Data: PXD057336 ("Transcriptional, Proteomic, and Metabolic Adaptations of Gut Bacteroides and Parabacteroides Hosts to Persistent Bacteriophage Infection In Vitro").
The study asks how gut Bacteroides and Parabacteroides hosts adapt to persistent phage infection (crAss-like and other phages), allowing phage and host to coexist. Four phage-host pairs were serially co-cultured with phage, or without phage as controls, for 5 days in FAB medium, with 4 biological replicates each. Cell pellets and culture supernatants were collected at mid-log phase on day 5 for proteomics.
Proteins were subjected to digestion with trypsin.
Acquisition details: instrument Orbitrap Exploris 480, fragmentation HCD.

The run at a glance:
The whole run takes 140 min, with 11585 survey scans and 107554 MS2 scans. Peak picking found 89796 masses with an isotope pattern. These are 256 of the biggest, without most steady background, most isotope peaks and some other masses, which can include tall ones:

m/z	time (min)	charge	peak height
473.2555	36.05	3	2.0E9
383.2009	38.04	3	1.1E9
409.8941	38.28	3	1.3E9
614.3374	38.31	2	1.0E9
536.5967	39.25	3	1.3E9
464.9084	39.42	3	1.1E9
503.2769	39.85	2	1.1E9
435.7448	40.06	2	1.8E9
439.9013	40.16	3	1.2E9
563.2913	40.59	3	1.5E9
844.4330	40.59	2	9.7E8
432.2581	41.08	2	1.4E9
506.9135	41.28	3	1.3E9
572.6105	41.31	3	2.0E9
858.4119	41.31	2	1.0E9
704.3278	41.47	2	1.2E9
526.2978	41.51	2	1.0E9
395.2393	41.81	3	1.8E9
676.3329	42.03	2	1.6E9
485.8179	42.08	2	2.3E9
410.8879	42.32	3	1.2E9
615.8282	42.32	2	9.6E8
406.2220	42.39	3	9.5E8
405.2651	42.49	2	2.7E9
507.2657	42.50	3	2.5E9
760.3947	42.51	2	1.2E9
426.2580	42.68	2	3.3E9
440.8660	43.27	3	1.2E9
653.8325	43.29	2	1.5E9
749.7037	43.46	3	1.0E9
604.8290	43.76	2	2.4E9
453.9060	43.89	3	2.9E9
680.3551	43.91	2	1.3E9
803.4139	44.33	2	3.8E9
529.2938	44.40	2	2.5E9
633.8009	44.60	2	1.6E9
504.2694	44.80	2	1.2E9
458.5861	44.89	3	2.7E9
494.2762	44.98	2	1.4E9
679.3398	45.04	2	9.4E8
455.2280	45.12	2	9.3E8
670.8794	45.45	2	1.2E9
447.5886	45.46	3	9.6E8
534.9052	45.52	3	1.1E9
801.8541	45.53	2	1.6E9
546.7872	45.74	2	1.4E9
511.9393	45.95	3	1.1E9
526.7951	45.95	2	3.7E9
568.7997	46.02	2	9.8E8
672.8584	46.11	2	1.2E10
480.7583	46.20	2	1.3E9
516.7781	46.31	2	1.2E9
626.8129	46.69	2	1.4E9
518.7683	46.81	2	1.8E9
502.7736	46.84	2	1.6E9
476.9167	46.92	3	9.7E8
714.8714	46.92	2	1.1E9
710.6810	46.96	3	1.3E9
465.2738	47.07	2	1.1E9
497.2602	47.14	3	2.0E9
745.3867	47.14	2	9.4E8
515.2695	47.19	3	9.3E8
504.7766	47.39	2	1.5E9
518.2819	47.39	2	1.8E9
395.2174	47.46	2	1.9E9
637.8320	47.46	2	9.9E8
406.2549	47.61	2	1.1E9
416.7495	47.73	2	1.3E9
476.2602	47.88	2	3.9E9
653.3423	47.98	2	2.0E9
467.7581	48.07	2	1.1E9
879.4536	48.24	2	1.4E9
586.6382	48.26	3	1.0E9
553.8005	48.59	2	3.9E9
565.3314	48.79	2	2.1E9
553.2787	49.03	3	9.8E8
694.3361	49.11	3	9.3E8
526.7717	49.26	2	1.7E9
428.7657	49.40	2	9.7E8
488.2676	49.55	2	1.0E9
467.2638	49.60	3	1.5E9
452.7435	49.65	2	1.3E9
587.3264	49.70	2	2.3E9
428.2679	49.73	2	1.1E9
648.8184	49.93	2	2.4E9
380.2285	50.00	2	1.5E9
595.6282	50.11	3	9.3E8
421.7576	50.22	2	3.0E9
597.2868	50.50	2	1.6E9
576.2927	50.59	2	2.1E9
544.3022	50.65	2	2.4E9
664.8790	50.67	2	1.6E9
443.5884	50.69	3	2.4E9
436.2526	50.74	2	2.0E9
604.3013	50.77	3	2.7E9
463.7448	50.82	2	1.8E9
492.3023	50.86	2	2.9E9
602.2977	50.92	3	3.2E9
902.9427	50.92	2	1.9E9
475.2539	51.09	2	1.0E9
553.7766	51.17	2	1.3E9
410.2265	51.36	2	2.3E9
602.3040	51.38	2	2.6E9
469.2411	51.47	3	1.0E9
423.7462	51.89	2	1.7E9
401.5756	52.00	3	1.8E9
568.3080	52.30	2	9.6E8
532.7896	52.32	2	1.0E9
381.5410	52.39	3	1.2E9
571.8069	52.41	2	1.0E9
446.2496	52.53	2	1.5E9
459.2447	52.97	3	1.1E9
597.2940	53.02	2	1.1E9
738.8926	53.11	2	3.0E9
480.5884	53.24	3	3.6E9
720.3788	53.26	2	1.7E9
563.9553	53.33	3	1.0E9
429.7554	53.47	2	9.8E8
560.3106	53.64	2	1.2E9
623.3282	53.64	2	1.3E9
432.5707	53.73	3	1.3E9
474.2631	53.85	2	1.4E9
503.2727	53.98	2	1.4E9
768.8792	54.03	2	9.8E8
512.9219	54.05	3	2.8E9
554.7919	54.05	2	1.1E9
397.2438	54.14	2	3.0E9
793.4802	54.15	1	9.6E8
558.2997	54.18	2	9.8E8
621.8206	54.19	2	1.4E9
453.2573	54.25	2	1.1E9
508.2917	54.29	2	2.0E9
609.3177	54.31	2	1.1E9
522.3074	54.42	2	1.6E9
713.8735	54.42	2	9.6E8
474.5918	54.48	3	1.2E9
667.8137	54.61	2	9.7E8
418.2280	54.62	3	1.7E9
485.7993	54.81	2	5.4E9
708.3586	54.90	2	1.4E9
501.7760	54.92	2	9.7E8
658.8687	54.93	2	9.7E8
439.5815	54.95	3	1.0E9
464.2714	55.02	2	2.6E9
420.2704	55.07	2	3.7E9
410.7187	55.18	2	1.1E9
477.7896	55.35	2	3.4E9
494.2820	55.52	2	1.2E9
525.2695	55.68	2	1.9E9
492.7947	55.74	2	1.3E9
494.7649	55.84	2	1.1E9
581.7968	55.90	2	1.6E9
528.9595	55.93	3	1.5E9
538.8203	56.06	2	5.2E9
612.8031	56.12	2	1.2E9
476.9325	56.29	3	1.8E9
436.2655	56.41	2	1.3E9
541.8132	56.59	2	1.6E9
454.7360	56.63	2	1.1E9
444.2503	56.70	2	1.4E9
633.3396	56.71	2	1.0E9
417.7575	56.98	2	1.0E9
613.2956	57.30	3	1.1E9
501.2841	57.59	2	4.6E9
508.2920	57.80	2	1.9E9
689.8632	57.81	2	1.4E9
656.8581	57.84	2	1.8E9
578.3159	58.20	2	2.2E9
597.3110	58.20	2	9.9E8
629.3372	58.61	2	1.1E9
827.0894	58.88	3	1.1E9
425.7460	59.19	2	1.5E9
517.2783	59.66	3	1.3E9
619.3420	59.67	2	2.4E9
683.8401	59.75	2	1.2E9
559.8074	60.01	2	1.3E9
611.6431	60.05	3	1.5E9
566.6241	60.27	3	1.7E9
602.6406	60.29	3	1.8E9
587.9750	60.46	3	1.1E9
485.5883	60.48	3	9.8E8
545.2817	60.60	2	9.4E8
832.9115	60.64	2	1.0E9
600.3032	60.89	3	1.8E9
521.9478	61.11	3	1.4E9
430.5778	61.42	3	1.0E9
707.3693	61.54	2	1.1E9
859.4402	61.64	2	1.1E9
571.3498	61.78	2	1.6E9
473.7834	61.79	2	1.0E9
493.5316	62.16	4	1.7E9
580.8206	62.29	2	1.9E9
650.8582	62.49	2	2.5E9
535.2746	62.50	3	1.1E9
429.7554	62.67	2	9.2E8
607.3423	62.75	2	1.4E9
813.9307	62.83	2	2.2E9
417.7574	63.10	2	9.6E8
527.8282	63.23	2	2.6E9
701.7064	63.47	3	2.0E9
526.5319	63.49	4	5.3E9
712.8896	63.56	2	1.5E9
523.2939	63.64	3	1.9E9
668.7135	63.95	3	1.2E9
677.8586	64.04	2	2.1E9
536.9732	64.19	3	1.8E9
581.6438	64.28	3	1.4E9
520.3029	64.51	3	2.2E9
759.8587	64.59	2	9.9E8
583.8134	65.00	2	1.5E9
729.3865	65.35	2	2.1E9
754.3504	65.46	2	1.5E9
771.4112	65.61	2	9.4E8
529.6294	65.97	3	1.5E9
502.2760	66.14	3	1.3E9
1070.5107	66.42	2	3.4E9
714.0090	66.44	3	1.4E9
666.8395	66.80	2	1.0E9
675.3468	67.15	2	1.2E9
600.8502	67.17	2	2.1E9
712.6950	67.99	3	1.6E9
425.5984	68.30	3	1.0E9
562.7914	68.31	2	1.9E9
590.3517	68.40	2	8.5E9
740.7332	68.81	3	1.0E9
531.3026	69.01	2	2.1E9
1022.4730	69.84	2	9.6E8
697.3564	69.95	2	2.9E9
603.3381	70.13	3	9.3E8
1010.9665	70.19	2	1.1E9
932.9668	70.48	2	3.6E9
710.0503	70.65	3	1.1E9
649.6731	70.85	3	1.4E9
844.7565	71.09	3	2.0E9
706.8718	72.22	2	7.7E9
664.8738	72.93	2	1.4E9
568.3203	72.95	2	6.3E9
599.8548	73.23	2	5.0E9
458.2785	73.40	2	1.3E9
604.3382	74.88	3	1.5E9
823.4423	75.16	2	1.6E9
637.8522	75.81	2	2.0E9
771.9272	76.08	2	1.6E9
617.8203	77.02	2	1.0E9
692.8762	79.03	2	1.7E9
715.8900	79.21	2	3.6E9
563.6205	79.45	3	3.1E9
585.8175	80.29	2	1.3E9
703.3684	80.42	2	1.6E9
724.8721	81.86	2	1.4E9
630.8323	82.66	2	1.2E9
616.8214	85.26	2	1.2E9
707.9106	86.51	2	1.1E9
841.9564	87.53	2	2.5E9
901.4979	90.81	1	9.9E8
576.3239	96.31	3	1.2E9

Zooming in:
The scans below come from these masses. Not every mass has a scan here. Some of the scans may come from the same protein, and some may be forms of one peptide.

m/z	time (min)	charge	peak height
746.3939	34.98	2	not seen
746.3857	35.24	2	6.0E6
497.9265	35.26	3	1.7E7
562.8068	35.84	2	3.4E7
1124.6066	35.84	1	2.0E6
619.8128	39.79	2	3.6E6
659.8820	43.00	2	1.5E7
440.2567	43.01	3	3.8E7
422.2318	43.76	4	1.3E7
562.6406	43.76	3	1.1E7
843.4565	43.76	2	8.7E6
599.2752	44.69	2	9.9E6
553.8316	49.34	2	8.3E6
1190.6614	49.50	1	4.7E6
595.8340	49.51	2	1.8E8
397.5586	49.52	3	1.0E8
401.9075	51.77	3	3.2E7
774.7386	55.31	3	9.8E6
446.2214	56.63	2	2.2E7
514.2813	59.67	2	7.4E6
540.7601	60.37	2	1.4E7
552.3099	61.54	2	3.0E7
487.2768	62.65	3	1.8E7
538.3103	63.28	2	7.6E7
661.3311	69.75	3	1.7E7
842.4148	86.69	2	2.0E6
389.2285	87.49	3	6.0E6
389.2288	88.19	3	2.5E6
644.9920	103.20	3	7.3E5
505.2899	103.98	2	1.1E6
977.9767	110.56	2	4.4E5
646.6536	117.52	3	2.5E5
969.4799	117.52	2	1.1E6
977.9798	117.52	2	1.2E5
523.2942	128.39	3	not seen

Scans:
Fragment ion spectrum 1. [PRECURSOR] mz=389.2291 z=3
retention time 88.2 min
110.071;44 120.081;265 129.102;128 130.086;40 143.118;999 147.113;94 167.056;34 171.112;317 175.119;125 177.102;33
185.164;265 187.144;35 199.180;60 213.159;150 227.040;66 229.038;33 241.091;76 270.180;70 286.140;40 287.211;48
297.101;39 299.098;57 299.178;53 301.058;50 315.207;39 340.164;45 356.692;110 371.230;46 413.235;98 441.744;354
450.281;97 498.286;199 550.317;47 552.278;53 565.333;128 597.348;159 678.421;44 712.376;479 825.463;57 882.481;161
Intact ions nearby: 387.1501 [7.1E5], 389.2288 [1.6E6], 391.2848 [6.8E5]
What each peak is:
* 120.081 = immonium F
* 143.118 = a(2)
* 171.112 = b(2)
* 175.119 = y(1)
* 286.140 = GID internal
* 299.178 = y(4) 2+
* 356.692 = y(5) 2+
* 413.235 = y(6) 2+
* 441.744 = y(7) 2+
* 450.281 = y(3)
* 498.286 = y(8) 2+
* 597.348 = y(4)
* 712.376 = y(5)
* 825.463 = y(6)
* 882.481 = y(7)
Plausible peptides: {"GLLGIDFFKR": "99%"}

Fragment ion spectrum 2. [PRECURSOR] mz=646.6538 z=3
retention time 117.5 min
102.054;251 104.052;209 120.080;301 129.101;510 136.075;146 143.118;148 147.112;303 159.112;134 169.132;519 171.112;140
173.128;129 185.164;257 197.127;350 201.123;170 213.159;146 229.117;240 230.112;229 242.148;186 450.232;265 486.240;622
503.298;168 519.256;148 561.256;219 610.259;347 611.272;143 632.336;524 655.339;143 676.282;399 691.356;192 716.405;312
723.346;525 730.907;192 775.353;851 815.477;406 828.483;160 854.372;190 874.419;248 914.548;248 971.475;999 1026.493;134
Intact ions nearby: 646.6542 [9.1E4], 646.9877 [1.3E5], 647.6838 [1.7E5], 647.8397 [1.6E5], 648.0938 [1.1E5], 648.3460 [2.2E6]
What each peak is:
* 102.054 = immonium E
* 104.052 = immonium M
* 450.232 = b(4)
* 486.240 = y(8) 2+
* 561.256 = y(4)
* 610.259 = b(5)
* 676.282 = y(5)
* 723.346 = b(6)
* 775.353 = y(6)
* 854.372 = b(7)
* 874.419 = y(7)
* 971.475 = y(8)
Plausible peptides: {"(-17.03)-QPLQC(+57.02)IMIPVVDEEQR": "99%"}
Another precursor seems to contribute: VELQNAANGEVVNVGWIK (3+), giving y(1) 147.112, b(2) 229.117, y(4) 503.298, b(6) 655.339, y(6) 716.405, y(7) 815.477

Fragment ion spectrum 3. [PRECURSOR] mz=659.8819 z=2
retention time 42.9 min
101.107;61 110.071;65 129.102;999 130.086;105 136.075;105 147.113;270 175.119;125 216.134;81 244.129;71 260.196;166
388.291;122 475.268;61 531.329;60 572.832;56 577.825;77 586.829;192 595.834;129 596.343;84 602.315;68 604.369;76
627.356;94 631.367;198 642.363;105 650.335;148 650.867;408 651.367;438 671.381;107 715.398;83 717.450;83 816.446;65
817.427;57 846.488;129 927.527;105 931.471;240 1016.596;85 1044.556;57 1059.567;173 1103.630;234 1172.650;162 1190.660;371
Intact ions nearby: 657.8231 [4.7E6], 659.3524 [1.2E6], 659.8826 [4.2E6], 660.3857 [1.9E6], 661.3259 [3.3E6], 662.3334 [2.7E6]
What each peak is:
* 101.107 = a(1)
* 129.102 = y(1)-H2O
* 130.086 = y(1)-NH3
* 147.113 = y(1)
* 216.134 = b(2)
* 244.129 = DK internal
* 260.196 = y(2)
* 388.291 = y(3)
* 577.825 = b(11)-H2O 2+
* 586.829 = b(11) 2+
* 595.834 = y(11) 2+
* 602.315 = b(6)
* 604.369 = y(5)
* 651.367 = parent-NH3 2+
* 715.398 = b(7)
* 717.450 = y(6)
* 816.446 = b(8)
* 846.488 = y(7)
* 931.471 = b(9)
* 1016.596 = y(9)
* 1059.567 = b(10)
* 1103.630 = y(10)
* 1172.650 = b(11)
* 1190.660 = y(11)
Plausible peptides: {"KSSGLEITDKIK": "99%"}

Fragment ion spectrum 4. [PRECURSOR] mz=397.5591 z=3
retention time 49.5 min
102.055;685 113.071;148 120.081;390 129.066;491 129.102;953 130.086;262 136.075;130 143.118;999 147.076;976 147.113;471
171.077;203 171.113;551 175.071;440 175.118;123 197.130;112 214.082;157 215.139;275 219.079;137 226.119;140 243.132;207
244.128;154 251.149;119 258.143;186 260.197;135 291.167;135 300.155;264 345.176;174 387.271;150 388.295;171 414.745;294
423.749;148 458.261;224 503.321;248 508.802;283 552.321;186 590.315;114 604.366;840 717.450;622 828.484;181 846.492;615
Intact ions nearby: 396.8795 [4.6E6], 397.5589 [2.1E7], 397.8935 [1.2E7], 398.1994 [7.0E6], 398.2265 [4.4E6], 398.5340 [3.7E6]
Compared with scan 3, the neutral mass is about 128.09 Da lighter. Recurring here: that scan's y(1), y(2), y(3), y(5), y(6) and y(7).
What each peak is:
* 102.055 = immonium E
* 129.102 = y(1)-H2O
* 130.086 = y(1)-NH3
* 143.118 = GL-CO internal
* 147.076 = a(2)
* 147.113 = y(1)
* 171.113 = GL internal
* 175.071 = b(2)
* 197.130 = IT-H2O internal
* 214.082 = b(3)-H2O
* 215.139 = IT internal
* 243.132 = LE internal
* 244.128 = DK internal
* 258.143 = SGL internal
* 260.197 = y(2)
* 300.155 = GLE internal
* 345.176 = b(4)
* 388.295 = y(3)
* 414.745 = y(7)-H2O 2+
* 423.749 = y(7) 2+
* 458.261 = ITDK internal
* 503.321 = y(4)
* 508.802 = y(9) 2+
* 552.321 = y(10) 2+
* 604.366 = y(5)
* 717.450 = y(6)
* 828.484 = y(7)-H2O
* 846.492 = y(7)
Plausible peptides: {"SSGLEITDKIK": "99%"}

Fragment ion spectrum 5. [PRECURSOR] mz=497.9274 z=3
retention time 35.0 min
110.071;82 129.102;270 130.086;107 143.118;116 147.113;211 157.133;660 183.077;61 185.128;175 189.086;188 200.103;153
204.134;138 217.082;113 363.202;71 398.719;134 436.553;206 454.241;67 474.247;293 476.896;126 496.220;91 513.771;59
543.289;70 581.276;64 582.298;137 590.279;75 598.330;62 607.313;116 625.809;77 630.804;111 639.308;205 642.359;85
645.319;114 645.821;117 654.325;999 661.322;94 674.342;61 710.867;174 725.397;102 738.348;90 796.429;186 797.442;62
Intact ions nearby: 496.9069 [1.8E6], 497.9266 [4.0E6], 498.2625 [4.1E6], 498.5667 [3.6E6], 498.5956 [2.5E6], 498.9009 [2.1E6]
What each peak is:
* 110.071 = immonium H
* 129.102 = y(1)-H2O
* 130.086 = y(1)-NH3
* 147.113 = y(1)
* 157.133 = a(2)
* 185.128 = b(2)
* 204.134 = y(2)
* 436.553 = y(12) 3+
* 474.247 = y(13) 3+
* 513.771 = y(9) 2+
* 582.298 = y(10) 2+
* 625.809 = y(11) 2+
* 639.308 = y(6)-NH3
* 645.319 = y(12)-H2O 2+
* 645.821 = y(12)-H2O 2+ isotope
* 654.325 = y(12) 2+
* 710.867 = y(13) 2+
Plausible peptides: {"ALGSHVDRHDSIGK": "99%"}

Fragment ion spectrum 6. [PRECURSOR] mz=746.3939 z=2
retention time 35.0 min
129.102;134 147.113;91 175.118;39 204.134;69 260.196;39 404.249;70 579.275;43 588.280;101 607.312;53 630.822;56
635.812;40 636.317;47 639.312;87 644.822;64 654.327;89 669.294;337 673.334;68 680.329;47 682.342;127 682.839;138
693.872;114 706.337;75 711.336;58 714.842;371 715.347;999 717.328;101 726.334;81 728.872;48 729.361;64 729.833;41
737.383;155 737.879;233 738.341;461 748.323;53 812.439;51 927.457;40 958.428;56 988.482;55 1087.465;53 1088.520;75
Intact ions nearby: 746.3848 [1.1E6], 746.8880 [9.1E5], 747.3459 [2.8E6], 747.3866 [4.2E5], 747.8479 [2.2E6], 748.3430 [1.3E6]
The same neutral mass as scan 5, in a different charge state and at about the same time. Recurring here: scan 5's y(1), y(2) and y(12) 2+.
What each peak is:
* 129.102 = y(1)-H2O
* 147.113 = y(1)
* 204.134 = y(2)
* 404.249 = y(4)
* 579.275 = b(11)-H2O 2+
* 588.280 = b(11) 2+
* 635.812 = b(12)-H2O 2+
* 636.317 = b(12)-H2O 2+ isotope
* 639.312 = y(6)-NH3
* 644.822 = b(12) 2+
* 654.327 = y(12) 2+
* 673.334 = b(13) 2+
* 680.329 = b(7)
* 737.383 = parent-H2O 2+
* 737.879 = parent-NH3 2+
* 812.439 = y(7)
* 927.457 = y(8)
* 1088.520 = b(10)
Plausible peptides: {"ALGSHVDRHDSIGK": "90%"}

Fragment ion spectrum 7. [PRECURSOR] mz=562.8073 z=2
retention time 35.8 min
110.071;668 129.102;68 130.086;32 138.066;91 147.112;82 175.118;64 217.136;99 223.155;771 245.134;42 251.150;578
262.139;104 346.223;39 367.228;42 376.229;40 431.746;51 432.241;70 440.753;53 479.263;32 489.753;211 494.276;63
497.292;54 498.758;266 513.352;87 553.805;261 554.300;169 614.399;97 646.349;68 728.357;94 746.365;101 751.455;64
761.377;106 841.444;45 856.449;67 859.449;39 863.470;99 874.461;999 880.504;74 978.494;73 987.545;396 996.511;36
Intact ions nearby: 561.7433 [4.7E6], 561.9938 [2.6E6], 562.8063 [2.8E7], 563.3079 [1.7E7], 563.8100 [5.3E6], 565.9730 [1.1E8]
What each peak is:
* 110.071 = immonium H
* 129.102 = y(1)-H2O
* 130.086 = y(1)-NH3
* 147.112 = y(1)
* 223.155 = a(2)
* 251.150 = b(2)
* 262.139 = y(2)
* 346.223 = b(3)-H2O
* 432.241 = b(7) 2+
* 479.263 = b(4)
* 489.753 = b(8) 2+
* 494.276 = y(8) 2+
* 553.805 = parent-H2O 2+
* 646.349 = y(5)
* 761.377 = y(6)
* 856.449 = y(7)-H2O
* 863.470 = b(7)
* 874.461 = y(7)
* 978.494 = b(8)
* 987.545 = y(8)
Plausible peptides: {"HIIDRVEDK": "99%"}

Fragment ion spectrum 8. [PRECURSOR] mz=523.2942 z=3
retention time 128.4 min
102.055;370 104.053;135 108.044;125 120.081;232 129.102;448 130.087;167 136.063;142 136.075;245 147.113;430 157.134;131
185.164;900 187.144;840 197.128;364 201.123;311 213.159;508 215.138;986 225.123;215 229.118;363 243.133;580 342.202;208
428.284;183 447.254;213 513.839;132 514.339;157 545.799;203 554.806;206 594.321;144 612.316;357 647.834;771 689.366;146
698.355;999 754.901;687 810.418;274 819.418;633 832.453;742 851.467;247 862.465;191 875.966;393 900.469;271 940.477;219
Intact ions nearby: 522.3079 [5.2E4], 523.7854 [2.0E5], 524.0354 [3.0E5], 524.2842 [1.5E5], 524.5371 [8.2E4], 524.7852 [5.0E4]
What each peak is: -
Plausible peptides: unassigned

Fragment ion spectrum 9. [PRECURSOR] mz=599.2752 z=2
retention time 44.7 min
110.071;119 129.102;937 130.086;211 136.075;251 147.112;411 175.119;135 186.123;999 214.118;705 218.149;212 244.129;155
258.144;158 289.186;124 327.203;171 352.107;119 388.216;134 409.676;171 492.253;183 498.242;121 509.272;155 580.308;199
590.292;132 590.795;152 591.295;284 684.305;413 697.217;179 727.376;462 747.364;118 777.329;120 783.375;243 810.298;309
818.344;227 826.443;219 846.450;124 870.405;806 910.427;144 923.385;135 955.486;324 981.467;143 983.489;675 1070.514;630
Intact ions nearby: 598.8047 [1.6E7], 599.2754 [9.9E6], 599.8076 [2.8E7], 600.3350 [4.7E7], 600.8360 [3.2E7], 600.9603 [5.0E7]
What each peak is:
* 110.071 = immonium H
* 129.102 = y(1)-H2O
* 130.086 = y(1)-NH3
* 147.112 = y(1)
* 258.144 = y(2)-NH3
* 352.107 = b(3)
* 492.253 = y(8) 2+
* 697.217 = b(6)
* 810.298 = b(7)
* 846.450 = y(7)
* 923.385 = b(8)
Plausible peptides: {"C(+39.99)AHC(+57.02)QGLIQK": "75%", "something unlisted": "25%"}

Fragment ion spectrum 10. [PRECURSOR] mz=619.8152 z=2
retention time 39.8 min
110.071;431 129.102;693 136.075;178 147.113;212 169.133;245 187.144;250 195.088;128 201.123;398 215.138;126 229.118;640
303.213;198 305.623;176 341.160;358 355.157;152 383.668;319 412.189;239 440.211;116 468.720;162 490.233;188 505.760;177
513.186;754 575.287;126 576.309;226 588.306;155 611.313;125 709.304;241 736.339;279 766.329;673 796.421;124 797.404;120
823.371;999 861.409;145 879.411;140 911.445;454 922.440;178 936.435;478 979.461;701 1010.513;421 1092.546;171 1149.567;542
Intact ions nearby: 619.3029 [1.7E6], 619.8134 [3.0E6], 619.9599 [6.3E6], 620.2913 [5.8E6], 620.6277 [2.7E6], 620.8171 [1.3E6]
What each peak is:
* 129.102 = y(1)-H2O
* 147.113 = y(1)
* 201.123 = a(2)
* 229.118 = b(2)
* 505.760 = y(9) 2+
* 911.445 = y(8)
* 1010.513 = y(9)
Plausible peptides: {"VEVSTDGKEFK": "90%"}

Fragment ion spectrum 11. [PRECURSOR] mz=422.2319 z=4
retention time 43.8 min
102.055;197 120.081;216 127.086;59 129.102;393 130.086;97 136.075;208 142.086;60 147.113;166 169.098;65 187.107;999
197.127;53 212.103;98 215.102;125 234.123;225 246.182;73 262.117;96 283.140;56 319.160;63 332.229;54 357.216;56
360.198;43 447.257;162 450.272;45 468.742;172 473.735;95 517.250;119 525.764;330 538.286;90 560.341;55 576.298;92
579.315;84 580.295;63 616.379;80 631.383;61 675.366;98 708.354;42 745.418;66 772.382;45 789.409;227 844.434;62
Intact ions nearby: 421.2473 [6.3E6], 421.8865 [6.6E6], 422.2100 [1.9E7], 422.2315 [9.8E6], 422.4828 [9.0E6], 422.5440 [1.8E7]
What each peak is:
* 129.102 = y(1)-H2O
* 130.086 = y(1)-NH3
* 147.113 = y(1)
* 332.229 = y(3)
* 447.257 = y(4)
* 560.341 = y(5)
* 580.295 = y(11) 2+
* 631.383 = y(6)
* 745.418 = y(7)
* 844.434 = b(8)
Plausible peptides: {"LGLKDDTTPNAIDGKK": "90%"}
Another precursor seems to contribute: DVNFNVEKGDK (3+), giving b(2) 215.102, y(3) 319.160, y(5) 576.298, y(6) 675.366, y(7) 789.409

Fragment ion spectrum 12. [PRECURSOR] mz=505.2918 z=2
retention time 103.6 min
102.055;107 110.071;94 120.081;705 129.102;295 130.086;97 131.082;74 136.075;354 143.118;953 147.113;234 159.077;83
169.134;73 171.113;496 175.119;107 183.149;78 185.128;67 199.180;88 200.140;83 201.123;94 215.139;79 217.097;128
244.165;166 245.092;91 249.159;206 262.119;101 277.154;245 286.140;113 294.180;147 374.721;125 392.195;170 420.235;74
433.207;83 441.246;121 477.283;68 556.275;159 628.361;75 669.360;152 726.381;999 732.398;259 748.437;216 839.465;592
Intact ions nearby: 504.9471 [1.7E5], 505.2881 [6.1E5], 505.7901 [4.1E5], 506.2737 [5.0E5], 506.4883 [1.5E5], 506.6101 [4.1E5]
Compared with scan 1, the neutral mass is about 156.10 Da lighter. Recurring here: that scan's b(2). Moved by the same mass: that scan's y(3) to 294.180 (y(2) here), y(4) to 441.246 (y(3) here), y(5) to 556.275 (y(4) here), y(6) to 669.360 (y(5) here), y(7) to 726.381 (y(6) here).
What each peak is:
* 120.081 = immonium F
* 129.102 = y(1)-H2O
* 130.086 = y(1)-NH3
* 143.118 = a(2)
* 147.113 = y(1)
* 171.113 = b(2)
* 277.154 = y(2)-NH3
* 286.140 = GID internal
* 294.180 = y(2)
* 420.235 = y(7) 2+
* 433.207 = GIDF internal
* 441.246 = y(3)
* 556.275 = y(4)
* 669.360 = y(5)
* 726.381 = y(6)
* 839.465 = y(7)
Plausible peptides: {"GLLGIDFFK": "99%"}

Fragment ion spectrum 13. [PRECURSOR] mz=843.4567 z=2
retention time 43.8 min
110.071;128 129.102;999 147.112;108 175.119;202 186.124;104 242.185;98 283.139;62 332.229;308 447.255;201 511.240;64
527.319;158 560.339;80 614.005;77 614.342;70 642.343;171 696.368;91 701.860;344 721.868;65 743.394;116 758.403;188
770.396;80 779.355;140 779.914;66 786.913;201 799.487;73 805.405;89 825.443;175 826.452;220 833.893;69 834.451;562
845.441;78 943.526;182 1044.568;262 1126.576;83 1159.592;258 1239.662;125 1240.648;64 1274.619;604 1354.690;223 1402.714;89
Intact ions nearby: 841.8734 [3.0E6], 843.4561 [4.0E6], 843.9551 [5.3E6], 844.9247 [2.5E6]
The same neutral mass as scan 11, at another charge and at about the same time. Recurring here: scan 11's y(1), y(3), y(4) and y(5).
What each peak is:
* 129.102 = y(1)-H2O
* 147.112 = y(1)
* 186.124 = GK internal
* 242.185 = LK internal
* 283.139 = PNA internal
* 332.229 = y(3)
* 447.255 = y(4)
* 527.319 = b(5)
* 560.339 = y(5)
* 614.342 = y(6)-NH3
* 642.343 = b(6)
* 701.860 = y(13) 2+
* 743.394 = b(7)
* 758.403 = y(14) 2+
* 770.396 = b(15) 2+
* 786.913 = y(15) 2+
* 825.443 = y(8)-NH3
* 834.451 = parent-H2O 2+
* 943.526 = y(9)
* 1044.568 = y(10)
* 1126.576 = b(11)
* 1159.592 = y(11)
* 1239.662 = b(12)
* 1274.619 = y(12)
* 1354.690 = b(13)
* 1402.714 = y(13)
Plausible peptides: {"LGLKDDTTPNAIDGKK": "99%"}

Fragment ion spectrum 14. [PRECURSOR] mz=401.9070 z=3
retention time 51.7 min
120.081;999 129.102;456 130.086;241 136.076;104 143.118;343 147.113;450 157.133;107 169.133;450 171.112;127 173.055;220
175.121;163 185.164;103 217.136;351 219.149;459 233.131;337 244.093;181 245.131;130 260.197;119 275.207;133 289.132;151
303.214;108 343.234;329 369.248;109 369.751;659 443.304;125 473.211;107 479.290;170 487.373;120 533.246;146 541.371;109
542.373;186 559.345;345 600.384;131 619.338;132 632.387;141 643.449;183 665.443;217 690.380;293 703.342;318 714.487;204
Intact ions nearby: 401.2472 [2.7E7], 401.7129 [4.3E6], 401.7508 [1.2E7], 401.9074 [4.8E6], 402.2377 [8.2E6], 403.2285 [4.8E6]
What each peak is:
* 120.081 = immonium F
* 129.102 = y(1)-H2O
* 130.086 = y(1)-NH3
* 147.113 = y(1)
* 219.149 = a(2)
* 244.093 = DGA internal
* 275.207 = y(2)
* 369.248 = GVLV internal
* 479.290 = y(10) 2+
* 643.449 = y(6)
* 714.487 = y(7)
Plausible peptides: {"FVDGAAGVLVKK": "90%"}

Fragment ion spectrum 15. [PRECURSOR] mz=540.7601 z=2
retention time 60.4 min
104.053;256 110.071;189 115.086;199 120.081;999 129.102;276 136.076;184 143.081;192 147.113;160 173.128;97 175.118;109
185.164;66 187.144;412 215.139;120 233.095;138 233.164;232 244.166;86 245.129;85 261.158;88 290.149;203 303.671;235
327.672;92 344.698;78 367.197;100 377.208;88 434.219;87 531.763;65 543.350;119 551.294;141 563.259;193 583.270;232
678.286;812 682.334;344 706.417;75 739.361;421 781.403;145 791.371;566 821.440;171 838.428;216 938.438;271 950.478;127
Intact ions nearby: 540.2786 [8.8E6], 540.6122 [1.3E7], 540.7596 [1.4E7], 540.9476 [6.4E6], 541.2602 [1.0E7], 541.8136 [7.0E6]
What each peak is:
* 104.053 = immonium M
* 115.086 = a(2)
* 120.081 = immonium F
* 143.081 = b(2)
* 175.118 = y(1)
* 233.164 = FL-CO internal
* 261.158 = FL internal
* 290.149 = b(3)
* 434.219 = y(3)
* 563.259 = y(4)
* 678.286 = y(5)
* 791.371 = y(6)
* 938.438 = y(7)
Plausible peptides: {"AAFLDEMQR": "99%"}
Another precursor seems to contribute: SLVHNMVVGVSEGYK (3+), giving y(1) 147.113, y(3) 367.197, b(5) 551.294, y(5) 583.270, b(6) 682.334, y(7) 739.361, b(7) 781.403, y(8) 838.428

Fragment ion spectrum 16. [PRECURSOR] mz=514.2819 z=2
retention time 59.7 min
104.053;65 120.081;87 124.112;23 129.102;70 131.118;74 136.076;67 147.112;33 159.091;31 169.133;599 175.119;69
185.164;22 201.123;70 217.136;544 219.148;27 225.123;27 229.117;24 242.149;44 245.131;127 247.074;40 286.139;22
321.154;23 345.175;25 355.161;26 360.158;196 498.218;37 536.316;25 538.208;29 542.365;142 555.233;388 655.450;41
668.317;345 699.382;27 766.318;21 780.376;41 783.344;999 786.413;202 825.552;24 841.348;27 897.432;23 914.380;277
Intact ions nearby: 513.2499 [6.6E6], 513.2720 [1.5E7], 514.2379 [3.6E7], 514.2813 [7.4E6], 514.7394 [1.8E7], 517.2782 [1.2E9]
What each peak is:
* 120.081 = immonium F
* 136.076 = immonium Y
* 175.119 = y(1)
* 225.123 = b(2)-NH3
* 242.149 = b(2)
* 536.316 = y(4)
* 699.382 = y(5)
* 786.413 = y(6)
Plausible peptides: {"LQSYFITR": "90%"}
Another precursor seems to contribute: LMDIGC(+57.02)YR (2+), giving b(2) 245.131, b(3) 360.158, y(4) 555.233, y(5) 668.317, y(6) 783.344, y(7) 914.380

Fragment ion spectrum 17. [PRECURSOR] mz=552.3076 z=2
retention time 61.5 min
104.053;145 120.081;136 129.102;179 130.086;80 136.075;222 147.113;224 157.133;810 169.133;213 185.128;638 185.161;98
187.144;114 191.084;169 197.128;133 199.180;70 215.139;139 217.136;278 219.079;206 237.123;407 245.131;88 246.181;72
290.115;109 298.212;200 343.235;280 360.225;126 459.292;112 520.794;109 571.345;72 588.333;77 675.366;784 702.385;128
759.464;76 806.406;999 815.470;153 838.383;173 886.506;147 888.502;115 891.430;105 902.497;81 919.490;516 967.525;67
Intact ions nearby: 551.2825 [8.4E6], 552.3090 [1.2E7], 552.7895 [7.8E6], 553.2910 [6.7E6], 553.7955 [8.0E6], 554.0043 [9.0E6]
What each peak is:
* 104.053 = immonium M
* 129.102 = y(1)-H2O
* 130.086 = y(1)-NH3
* 147.113 = y(1)
* 157.133 = a(2)
* 185.128 = b(2)
* 217.136 = IM-CO internal
* 245.131 = IM internal
* 246.181 = y(2)
* 298.212 = b(3)
* 360.225 = y(3)
* 459.292 = y(4)
* 588.333 = y(5)
* 675.366 = y(6)
* 806.406 = y(7)
* 919.490 = y(8)
Plausible peptides: {"ALIMSEVNVK": "99%"}
Another precursor seems to contribute: M(+15.99)AALMEVPVK (2+), giving b(2) 219.079, b(3) 290.115, y(3) 343.235, y(5) 571.345, y(6) 702.385, y(7) 815.470, y(8) 886.506

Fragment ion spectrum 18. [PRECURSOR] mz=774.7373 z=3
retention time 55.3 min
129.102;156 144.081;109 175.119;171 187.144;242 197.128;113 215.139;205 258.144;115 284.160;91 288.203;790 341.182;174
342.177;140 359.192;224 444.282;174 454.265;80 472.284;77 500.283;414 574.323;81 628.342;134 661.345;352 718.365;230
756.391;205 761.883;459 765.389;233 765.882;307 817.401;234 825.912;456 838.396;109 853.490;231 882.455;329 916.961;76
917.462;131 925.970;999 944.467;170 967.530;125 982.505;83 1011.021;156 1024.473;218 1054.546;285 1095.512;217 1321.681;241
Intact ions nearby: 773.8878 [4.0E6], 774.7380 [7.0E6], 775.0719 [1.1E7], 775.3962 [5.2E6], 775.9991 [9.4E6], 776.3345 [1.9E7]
What each peak is:
* 175.119 = y(1)
* 187.144 = a(2)
* 197.128 = b(2)-H2O
* 215.139 = b(2)
* 258.144 = SGI internal
* 284.160 = b(3)-H2O
* 288.203 = y(2)
* 341.182 = b(4)-H2O
* 359.192 = b(4)
* 454.265 = b(5)-H2O
* 500.283 = y(4)
* 628.342 = y(5)
* 661.345 = y(11) 2+
* 718.365 = y(12) 2+
* 761.883 = y(13) 2+
* 817.401 = y(14)-NH3 2+
* 825.912 = y(14) 2+
* 853.490 = y(7)
* 882.455 = y(15) 2+
* 916.961 = y(16)-H2O 2+
* 917.462 = y(16)-NH3 2+
* 925.970 = y(16) 2+
* 967.530 = y(8)
* 982.505 = y(17) 2+
* 1011.021 = y(18) 2+
* 1054.546 = y(19) 2+
* 1321.681 = y(11)
Plausible peptides: {"LTSGISLQSNPQENPKQPDIR": "99%"}
Another precursor seems to contribute: INNLAWMSDETKK (2+), giving b(3) 342.177, y(7) 838.396, y(8) 1024.473, y(9) 1095.512

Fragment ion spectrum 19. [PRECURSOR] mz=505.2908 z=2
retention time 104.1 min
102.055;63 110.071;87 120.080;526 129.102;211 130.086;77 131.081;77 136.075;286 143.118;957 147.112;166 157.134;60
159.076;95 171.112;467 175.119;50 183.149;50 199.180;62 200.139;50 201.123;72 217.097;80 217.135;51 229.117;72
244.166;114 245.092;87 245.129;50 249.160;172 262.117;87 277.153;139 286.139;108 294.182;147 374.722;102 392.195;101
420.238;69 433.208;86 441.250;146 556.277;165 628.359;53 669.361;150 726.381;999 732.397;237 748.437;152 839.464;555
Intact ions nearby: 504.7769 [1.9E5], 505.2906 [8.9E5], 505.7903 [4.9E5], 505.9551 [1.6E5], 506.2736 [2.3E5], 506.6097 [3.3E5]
Same precursor as scan 12 and at about the same time. Recurring here: scan 12's y(1), y(2), y(3), y(4), y(5), y(6), y(7) and y(7) 2+.
What each peak is:
* 120.080 = immonium F
* 129.102 = y(1)-H2O
* 130.086 = y(1)-NH3
* 143.118 = a(2)
* 147.112 = y(1)
* 171.112 = b(2)
* 201.123 = ID-CO internal
* 229.117 = ID internal
* 277.153 = y(2)-NH3
* 286.139 = GID internal
* 294.182 = y(2)
* 420.238 = y(7) 2+
* 433.208 = GIDF internal
* 441.250 = y(3)
* 556.277 = y(4)
* 669.361 = y(5)
* 726.381 = y(6)
* 839.464 = y(7)
Plausible peptides: {"GLLGIDFFK": "99%"}

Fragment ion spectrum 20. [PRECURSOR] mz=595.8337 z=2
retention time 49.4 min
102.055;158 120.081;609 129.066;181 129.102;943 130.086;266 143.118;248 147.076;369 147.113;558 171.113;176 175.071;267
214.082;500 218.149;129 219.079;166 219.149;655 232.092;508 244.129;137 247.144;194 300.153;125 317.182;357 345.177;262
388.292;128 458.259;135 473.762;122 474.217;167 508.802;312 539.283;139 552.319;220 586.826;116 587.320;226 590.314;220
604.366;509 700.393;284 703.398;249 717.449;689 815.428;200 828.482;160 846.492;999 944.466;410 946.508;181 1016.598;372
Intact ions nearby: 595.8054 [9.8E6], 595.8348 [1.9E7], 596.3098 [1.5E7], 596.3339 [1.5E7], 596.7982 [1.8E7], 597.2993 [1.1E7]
Same neutral mass as scan 4, at another charge and at about the same time. The peaks in common include scan 4's b(4), y(1), y(3), y(5), y(6), y(7), y(9) 2+ and y(10) 2+.
What each peak is:
* 102.055 = immonium E
* 129.102 = y(1)-H2O
* 130.086 = y(1)-NH3
* 143.118 = GL-CO internal
* 147.076 = a(2)
* 147.113 = y(1)
* 171.113 = GL internal
* 175.071 = b(2)
* 214.082 = b(3)-H2O
* 232.092 = b(3)
* 244.129 = DK internal
* 300.153 = GLE internal
* 317.182 = a(4)
* 345.177 = b(4)
* 388.292 = y(3)
* 458.259 = ITDK internal
* 474.217 = b(5)
* 508.802 = y(9) 2+
* 552.319 = y(10) 2+
* 586.826 = parent-H2O 2+
* 587.320 = parent-NH3 2+
* 604.366 = y(5)
* 717.449 = y(6)
* 828.482 = y(7)-H2O
* 846.492 = y(7)
* 1016.598 = y(9)
Plausible peptides: {"SSGLEITDKIK": "99%"}

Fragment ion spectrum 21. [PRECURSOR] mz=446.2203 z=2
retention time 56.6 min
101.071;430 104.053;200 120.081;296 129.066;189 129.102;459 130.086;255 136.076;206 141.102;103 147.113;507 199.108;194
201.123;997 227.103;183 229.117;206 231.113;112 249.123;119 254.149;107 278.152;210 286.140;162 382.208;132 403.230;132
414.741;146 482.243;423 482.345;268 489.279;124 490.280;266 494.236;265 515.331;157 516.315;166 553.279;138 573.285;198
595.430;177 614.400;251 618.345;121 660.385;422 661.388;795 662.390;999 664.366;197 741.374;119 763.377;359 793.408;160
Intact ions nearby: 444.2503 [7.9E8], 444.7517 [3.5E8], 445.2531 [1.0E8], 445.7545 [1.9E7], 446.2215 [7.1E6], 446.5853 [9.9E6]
What each peak is: -
Plausible peptides: no reliable match

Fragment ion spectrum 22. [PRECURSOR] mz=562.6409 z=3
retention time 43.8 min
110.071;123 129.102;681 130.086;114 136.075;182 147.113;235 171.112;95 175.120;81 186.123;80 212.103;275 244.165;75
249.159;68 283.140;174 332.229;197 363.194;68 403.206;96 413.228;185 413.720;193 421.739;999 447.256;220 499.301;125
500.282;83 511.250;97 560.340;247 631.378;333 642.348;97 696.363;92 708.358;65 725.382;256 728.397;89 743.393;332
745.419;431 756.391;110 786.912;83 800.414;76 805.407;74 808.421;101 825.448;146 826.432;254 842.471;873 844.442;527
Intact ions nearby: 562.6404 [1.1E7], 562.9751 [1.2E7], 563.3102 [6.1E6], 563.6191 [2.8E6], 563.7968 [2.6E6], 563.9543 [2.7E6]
The same neutral mass as scan 13, at another charge and at about the same time. Recurring here: that scan's b(6), b(7), y(1), y(3), y(4), y(5) and y(15) 2+.
What each peak is:
* 129.102 = y(1)-H2O
* 130.086 = y(1)-NH3
* 147.113 = y(1)
* 171.112 = b(2)
* 186.123 = GK internal
* 212.103 = PN internal
* 283.140 = PNA internal
* 332.229 = y(3)
* 363.194 = b(7)-H2O 2+
* 413.228 = y(8)-NH3 2+
* 413.720 = b(8)-H2O 2+
* 421.739 = y(8) 2+
* 447.256 = y(4)
* 511.250 = PNAID internal
* 560.340 = y(5)
* 631.378 = y(6)
* 642.348 = b(6)
* 725.382 = b(7)-H2O
* 728.397 = y(7)-NH3
* 743.393 = b(7)
* 745.419 = y(7)
* 786.912 = y(15) 2+
* 825.448 = y(8)-NH3
* 826.432 = b(8)-H2O
* 842.471 = y(8)
* 844.442 = b(8)
Plausible peptides: {"LGLKDDTTPNAIDGKK": "99%"}

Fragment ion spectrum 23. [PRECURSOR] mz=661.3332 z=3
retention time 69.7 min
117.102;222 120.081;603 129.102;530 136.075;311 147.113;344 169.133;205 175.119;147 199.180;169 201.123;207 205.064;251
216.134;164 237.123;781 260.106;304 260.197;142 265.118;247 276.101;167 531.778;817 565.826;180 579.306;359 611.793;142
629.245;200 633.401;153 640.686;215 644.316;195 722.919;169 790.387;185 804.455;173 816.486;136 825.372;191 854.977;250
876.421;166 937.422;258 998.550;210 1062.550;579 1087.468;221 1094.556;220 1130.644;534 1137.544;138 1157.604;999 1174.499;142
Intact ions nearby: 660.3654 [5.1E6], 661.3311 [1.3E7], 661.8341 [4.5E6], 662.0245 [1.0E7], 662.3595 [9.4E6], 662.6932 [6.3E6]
What each peak is:
* 129.102 = y(1)-H2O
* 136.075 = immonium Y
* 147.113 = y(1)
* 237.123 = a(2)
* 265.118 = b(2)
* 579.306 = y(10) 2+
* 825.372 = b(7)
* 1157.604 = y(10)
Plausible peptides: {"TYSYNPVPDDAEELIKK": "90%"}

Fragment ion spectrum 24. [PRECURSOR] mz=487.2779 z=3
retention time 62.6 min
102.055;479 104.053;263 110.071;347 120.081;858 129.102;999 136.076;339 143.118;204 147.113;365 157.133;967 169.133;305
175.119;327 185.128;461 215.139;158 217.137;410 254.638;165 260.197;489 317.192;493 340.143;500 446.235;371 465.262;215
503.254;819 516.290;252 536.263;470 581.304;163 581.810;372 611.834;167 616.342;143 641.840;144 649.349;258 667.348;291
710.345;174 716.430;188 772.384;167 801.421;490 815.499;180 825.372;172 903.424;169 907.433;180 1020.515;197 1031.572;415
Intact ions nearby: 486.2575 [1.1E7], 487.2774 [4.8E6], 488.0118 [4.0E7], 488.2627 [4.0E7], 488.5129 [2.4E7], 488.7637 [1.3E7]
Compared with scan 17, the neutral mass is about 356.21 Da heavier. The peaks in common include that scan's b(2) and y(1). Moved by the same mass: that scan's y(3) to 716.430 (y(6) here), y(4) to 815.499 (y(7) here), y(6) to 1031.572 (y(9) here).
What each peak is:
* 102.055 = immonium E
* 104.053 = immonium M
* 129.102 = y(1)-H2O
* 147.113 = y(1)
* 157.133 = a(2)
* 185.128 = b(2)
* 260.197 = y(2)
* 581.810 = y(10) 2+
* 716.430 = y(6)
* 815.499 = y(7)
* 1031.572 = y(9)
Plausible peptides: {"ALIMSEVNVKDIK": "99%"}
Another precursor seems to contribute: AMHPVLEELKGQIGEAAR (4+), giving y(1) 175.119, y(3) 317.192, b(3) 340.143, y(4) 446.235, y(5) 503.254, b(5) 536.263, y(6) 616.342, b(6) 649.349, y(8) 801.421, b(8) 907.433, b(9) 1020.515

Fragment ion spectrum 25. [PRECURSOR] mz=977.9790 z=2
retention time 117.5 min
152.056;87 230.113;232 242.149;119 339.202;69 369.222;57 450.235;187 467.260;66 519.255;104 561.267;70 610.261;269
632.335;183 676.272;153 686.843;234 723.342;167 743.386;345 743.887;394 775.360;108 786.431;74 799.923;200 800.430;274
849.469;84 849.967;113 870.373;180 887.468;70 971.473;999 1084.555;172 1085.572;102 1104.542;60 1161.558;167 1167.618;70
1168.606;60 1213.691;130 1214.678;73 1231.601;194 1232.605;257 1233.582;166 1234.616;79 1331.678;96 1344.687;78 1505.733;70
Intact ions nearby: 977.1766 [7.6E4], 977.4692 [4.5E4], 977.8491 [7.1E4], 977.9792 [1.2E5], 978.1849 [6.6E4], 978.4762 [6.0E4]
Against scan 2, the neutral mass is about 17.00 Da heavier. Shared peaks include scan 2's y(4), y(6) and y(8).
What each peak is:
* 339.202 = b(3)
* 450.235 = b(4)-NH3
* 467.260 = b(4)
* 561.267 = y(4)
* 610.261 = b(5)-NH3
* 723.342 = b(6)-NH3
* 775.360 = y(6)
* 971.473 = y(8)
* 1084.555 = y(9)
* 1505.733 = b(13)-H2O
Plausible peptides: {"QPLQC(+57.02)IMIPVVDEEQR": "90%"}
Another precursor seems to contribute: VSVHDIVHPTTGELLVAGGEEITEEVAK (3+), giving b(8) 887.468, b(10) 1085.572, y(10) 1104.542, y(11) 1161.558, y(12) 1232.605

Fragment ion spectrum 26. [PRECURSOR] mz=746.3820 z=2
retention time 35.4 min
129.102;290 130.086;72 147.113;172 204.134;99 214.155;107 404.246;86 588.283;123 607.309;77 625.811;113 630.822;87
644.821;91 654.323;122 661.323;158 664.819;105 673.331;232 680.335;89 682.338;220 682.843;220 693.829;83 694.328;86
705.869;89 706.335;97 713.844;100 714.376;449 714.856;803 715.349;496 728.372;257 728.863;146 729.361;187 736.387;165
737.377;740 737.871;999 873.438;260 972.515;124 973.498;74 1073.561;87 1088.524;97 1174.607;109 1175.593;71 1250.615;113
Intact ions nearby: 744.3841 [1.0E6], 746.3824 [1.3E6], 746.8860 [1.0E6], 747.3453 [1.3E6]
Same neutral mass as scan 5, in a different charge state and at about the same time. Recurring here: that scan's y(1), y(2), y(11) 2+ and y(12) 2+.
What each peak is:
* 129.102 = y(1)-H2O
* 130.086 = y(1)-NH3
* 147.113 = y(1)
* 204.134 = y(2)
* 214.155 = a(3)
* 404.246 = y(4)
* 588.283 = b(11) 2+
* 625.811 = y(11) 2+
* 644.821 = b(12) 2+
* 654.323 = y(12) 2+
* 664.819 = b(13)-NH3 2+
* 673.331 = b(13) 2+
* 680.335 = b(7)
* 737.377 = parent-H2O 2+
* 737.871 = parent-NH3 2+
* 973.498 = b(9)
* 1088.524 = b(10)
* 1250.615 = y(11)
Plausible peptides: {"ALGSHVDRHDSIGK": "90%"}

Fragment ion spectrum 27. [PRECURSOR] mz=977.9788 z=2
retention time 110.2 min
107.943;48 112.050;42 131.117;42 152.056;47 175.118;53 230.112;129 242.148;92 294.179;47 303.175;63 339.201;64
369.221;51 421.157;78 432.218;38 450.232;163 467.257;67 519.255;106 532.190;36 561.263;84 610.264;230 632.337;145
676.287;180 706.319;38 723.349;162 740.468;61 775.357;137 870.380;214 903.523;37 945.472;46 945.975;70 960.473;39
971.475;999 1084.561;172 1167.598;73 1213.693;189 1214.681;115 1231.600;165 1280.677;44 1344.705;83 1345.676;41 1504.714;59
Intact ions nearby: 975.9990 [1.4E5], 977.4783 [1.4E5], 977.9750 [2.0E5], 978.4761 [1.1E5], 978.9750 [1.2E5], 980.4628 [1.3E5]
The same precursor as scan 25, but 7 min earlier. The peaks in common include scan 25's b(3), b(4), y(4), y(6), y(8) and y(9).
What each peak is:
* 175.118 = y(1)
* 242.148 = LQ internal
* 303.175 = y(2)
* 339.201 = b(3)
* 432.218 = y(3)
* 450.232 = b(4)-NH3
* 467.257 = b(4)
* 561.263 = y(4)
* 610.264 = b(5)-NH3
* 676.287 = y(5)
* 723.349 = b(6)-NH3
* 775.357 = y(6)
* 971.475 = y(8)
* 1084.561 = y(9)
Plausible peptides: {"QPLQC(+57.02)IMIPVVDEEQR": "90%"}

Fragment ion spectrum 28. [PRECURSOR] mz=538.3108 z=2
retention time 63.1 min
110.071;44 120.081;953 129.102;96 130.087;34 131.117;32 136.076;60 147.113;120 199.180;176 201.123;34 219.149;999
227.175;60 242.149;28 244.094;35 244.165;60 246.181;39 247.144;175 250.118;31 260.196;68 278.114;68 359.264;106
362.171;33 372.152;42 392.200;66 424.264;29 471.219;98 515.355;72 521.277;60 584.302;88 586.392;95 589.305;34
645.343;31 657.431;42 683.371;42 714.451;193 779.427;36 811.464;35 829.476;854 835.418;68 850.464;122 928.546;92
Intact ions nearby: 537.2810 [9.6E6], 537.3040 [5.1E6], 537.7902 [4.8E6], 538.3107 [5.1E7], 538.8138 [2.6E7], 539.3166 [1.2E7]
Against scan 14, this peptide measures about 128.09 Da lighter. Recurring here: scan 14's y(1). Shifted by that mass: that scan's y(6) to 515.355 (y(5) here), y(7) to 586.392 (y(6) here).
What each peak is:
* 120.081 = immonium F
* 129.102 = y(1)-H2O
* 130.087 = y(1)-NH3
* 147.113 = y(1)
* 219.149 = a(2)
* 244.094 = DGA internal
* 246.181 = y(2)
* 247.144 = b(2)
* 359.264 = y(3)
* 362.171 = b(3)
* 515.355 = y(5)
* 586.392 = y(6)
* 657.431 = y(7)
* 714.451 = y(8)
* 811.464 = y(9)-H2O
* 829.476 = y(9)
* 928.546 = y(10)
Plausible peptides: {"FVDGAAGVLVK": "99%"}

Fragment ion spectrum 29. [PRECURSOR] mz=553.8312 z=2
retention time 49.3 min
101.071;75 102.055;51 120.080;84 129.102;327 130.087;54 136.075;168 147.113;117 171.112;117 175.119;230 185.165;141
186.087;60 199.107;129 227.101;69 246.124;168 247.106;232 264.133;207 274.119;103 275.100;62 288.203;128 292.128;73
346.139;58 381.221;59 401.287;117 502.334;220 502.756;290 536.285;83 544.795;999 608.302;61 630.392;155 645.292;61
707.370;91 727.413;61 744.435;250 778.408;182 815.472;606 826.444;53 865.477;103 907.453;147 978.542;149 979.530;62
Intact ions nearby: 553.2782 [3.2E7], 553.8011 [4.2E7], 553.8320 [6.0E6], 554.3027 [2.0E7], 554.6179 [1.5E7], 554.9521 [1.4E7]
What each peak is:
* 129.102 = y(1)-H2O
* 130.087 = y(1)-NH3
* 136.075 = immonium Y
* 147.113 = y(1)
* 865.477 = y(8)
Plausible peptides: {"KLYANLISGK": "60%", "something unlisted": "40%"}
Another precursor seems to contribute: QYANQTLLR (2+), giving y(1) 175.119, y(2) 288.203, b(2) 292.128, y(3) 401.287, y(4) 502.334, y(5) 630.392, y(6) 744.435, y(7) 815.472, y(8) 978.542

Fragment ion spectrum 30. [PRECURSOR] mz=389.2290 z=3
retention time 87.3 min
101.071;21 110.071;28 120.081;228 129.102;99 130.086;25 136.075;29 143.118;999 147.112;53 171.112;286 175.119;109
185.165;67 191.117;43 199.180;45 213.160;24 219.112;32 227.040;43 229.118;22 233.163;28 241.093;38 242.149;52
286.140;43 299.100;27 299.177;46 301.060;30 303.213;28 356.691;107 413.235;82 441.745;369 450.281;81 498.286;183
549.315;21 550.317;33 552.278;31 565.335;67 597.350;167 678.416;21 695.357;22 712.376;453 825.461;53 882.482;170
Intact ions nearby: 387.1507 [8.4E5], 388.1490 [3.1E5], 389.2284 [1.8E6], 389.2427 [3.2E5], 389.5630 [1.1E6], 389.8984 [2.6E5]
The same precursor as scan 1. The peaks in common include scan 1's y(4) 2+, y(5), y(5) 2+, y(6), y(6) 2+, y(7), y(7) 2+ and y(8) 2+.
What each peak is:
* 120.081 = immonium F
* 143.118 = a(2)
* 171.112 = b(2)
* 175.119 = y(1)
* 229.118 = ID internal
* 286.140 = GID internal
* 299.177 = y(4) 2+
* 303.213 = y(2)
* 356.691 = y(5) 2+
* 413.235 = y(6) 2+
* 441.745 = y(7) 2+
* 450.281 = y(3)
* 498.286 = y(8) 2+
* 597.350 = y(4)
* 712.376 = y(5)
* 825.461 = y(6)
* 882.482 = y(7)
Plausible peptides: {"GLLGIDFFKR": "99%"}

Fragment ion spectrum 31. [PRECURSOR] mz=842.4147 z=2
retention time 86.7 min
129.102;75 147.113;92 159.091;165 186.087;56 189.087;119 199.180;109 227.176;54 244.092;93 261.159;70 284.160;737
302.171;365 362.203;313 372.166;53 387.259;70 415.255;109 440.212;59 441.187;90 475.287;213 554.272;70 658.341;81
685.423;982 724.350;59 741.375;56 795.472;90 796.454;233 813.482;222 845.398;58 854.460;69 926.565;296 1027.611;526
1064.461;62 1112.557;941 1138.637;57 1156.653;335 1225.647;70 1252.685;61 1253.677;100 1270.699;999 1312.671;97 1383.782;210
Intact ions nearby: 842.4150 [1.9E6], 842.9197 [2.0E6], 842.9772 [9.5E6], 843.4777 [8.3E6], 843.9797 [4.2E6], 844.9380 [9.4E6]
What each peak is:
* 159.091 = immonium W
* 186.087 = b(2)
* 372.166 = b(3)
* 441.187 = b(4)-H2O
* 554.272 = b(5)-H2O
* 845.398 = y(7)
* 1112.557 = y(10)
* 1225.647 = y(11)
* 1312.671 = y(12)
Plausible peptides: {"ANWSLPAVEIEDSPR": "90%"}
Another precursor seems to contribute: STLINETLQPILSQK (2+), giving y(1) 147.113, b(2) 189.087, b(3) 302.171, y(3) 362.203, b(4) 415.255, y(4) 475.287, b(6) 658.341, y(6) 685.423, y(7) 813.482, y(8) 926.565, y(9) 1027.611, y(10) 1156.653, y(11) 1270.699, y(12) 1383.782

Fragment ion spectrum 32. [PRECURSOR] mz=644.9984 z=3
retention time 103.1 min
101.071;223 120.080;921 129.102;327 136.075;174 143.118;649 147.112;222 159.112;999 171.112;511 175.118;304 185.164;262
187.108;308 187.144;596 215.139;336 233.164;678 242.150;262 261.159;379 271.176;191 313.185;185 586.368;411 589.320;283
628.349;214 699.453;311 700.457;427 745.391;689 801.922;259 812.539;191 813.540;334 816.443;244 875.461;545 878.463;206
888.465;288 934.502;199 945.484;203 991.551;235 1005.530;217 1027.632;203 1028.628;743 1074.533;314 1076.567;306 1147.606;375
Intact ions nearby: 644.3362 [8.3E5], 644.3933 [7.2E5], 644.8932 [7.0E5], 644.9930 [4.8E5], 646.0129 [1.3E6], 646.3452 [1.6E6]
What each peak is:
* 101.071 = immonium Q
* 129.102 = y(1)-H2O
* 143.118 = a(2)
* 147.112 = y(1)
* 171.112 = b(2)
* 242.150 = b(3)
* 313.185 = b(4)
* 589.320 = y(5)
Plausible peptides: {"AVAAAVAEMSQEAIAELEK picked at isotope +2": "70%", "something unlisted": "30%"}

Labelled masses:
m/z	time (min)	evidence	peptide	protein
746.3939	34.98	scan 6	ALGSHVDRHDSIGK	nfo
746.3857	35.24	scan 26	ALGSHVDRHDSIGK	nfo
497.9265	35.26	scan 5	ALGSHVDRHDSIGK	nfo
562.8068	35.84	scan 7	HIIDRVEDK	nfo
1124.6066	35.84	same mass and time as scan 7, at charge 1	HIIDRVEDK	nfo
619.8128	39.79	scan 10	VEVSTDGKEFK	beta-N-acetylhexosaminidase (A0A415N314)
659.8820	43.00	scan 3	KSSGLEITDKIK	ileS
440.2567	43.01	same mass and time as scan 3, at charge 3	KSSGLEITDKIK	ileS
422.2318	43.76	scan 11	LGLKDDTTPNAIDGKK	beta-N-acetylhexosaminidase (A0A415N314)
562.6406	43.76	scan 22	LGLKDDTTPNAIDGKK	beta-N-acetylhexosaminidase (A0A415N314)
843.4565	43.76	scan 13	LGLKDDTTPNAIDGKK	beta-N-acetylhexosaminidase (A0A415N314)
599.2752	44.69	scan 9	C(+39.99)AHC(+57.02)QGLIQK (uncertain)	beta-N-acetylhexosaminidase (A0A415N314), if the peptide is right
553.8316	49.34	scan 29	KLYANLISGK (uncertain)	beta-N-acetylhexosaminidase (A0A415N314), if the peptide is right
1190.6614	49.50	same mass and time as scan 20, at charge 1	SSGLEITDKIK	ileS
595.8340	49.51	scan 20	SSGLEITDKIK	ileS
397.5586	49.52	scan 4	SSGLEITDKIK	ileS
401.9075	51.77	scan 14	FVDGAAGVLVKK	ileS
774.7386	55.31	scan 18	LTSGISLQSNPQENPKQPDIR	beta-N-acetylhexosaminidase (A0A415N314)
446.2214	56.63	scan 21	unknown	-
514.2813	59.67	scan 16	LQSYFITR	beta-N-acetylhexosaminidase (A0A415N314)
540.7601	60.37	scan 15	AAFLDEMQR	nfo
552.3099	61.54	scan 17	ALIMSEVNVK	ileS
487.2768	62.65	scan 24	ALIMSEVNVKDIK	ileS
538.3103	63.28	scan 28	FVDGAAGVLVK	ileS
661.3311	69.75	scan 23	TYSYNPVPDDAEELIKK	beta-N-acetylhexosaminidase (A0A415N314)
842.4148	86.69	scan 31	ANWSLPAVEIEDSPR	beta-N-acetylhexosaminidase (A0A415N314)
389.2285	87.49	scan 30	GLLGIDFFKR	nfo
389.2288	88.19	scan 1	GLLGIDFFKR	nfo
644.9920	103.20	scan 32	AVAAAVAEMSQEAIAELEK picked at isotope +2 (uncertain)	ileS, if the peptide is right
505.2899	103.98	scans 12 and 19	GLLGIDFFK	nfo
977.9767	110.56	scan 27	QPLQC(+57.02)IMIPVVDEEQR	ileS
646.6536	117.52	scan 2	(-17.03)-QPLQC(+57.02)IMIPVVDEEQR	ileS
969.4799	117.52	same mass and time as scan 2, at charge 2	(-17.03)-QPLQC(+57.02)IMIPVVDEEQR	ileS
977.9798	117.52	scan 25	QPLQC(+57.02)IMIPVVDEEQR	ileS
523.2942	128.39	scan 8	unknown	-

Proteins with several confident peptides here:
- Scans 1, 5, 6, 7, 12, 15, 19, 26 and 30: 5 peptides of Probable endonuclease 4 (nfo, A0AAQ0LQH1, Bacteroides intestinalis). These scans cover residues 90-98, 164-172 and 222-245 of its 278 residues.
- Scans 2, 3, 4, 14, 17, 20, 24, 25, 27 and 28: 7 peptides of Isoleucine--tRNA ligase (ileS, A0A6N2TT18, Bacteroides intestinalis). These scans cover residues 924-939, 947-971 and 1075-1086 of its 1141 residues. Scan 32 may belong here too.
- Scans 10, 11, 13, 16, 18, 22, 23 and 31: 6 peptides of beta-N-acetylhexosaminidase (DWZ32_06620, A0A415N314, Bacteroides intestinalis). These scans cover residues 77-97, 152-166, 364-379, 386-393, 474-490 and 734-744 of its 814 residues. Scans 9 and 29 may belong here too.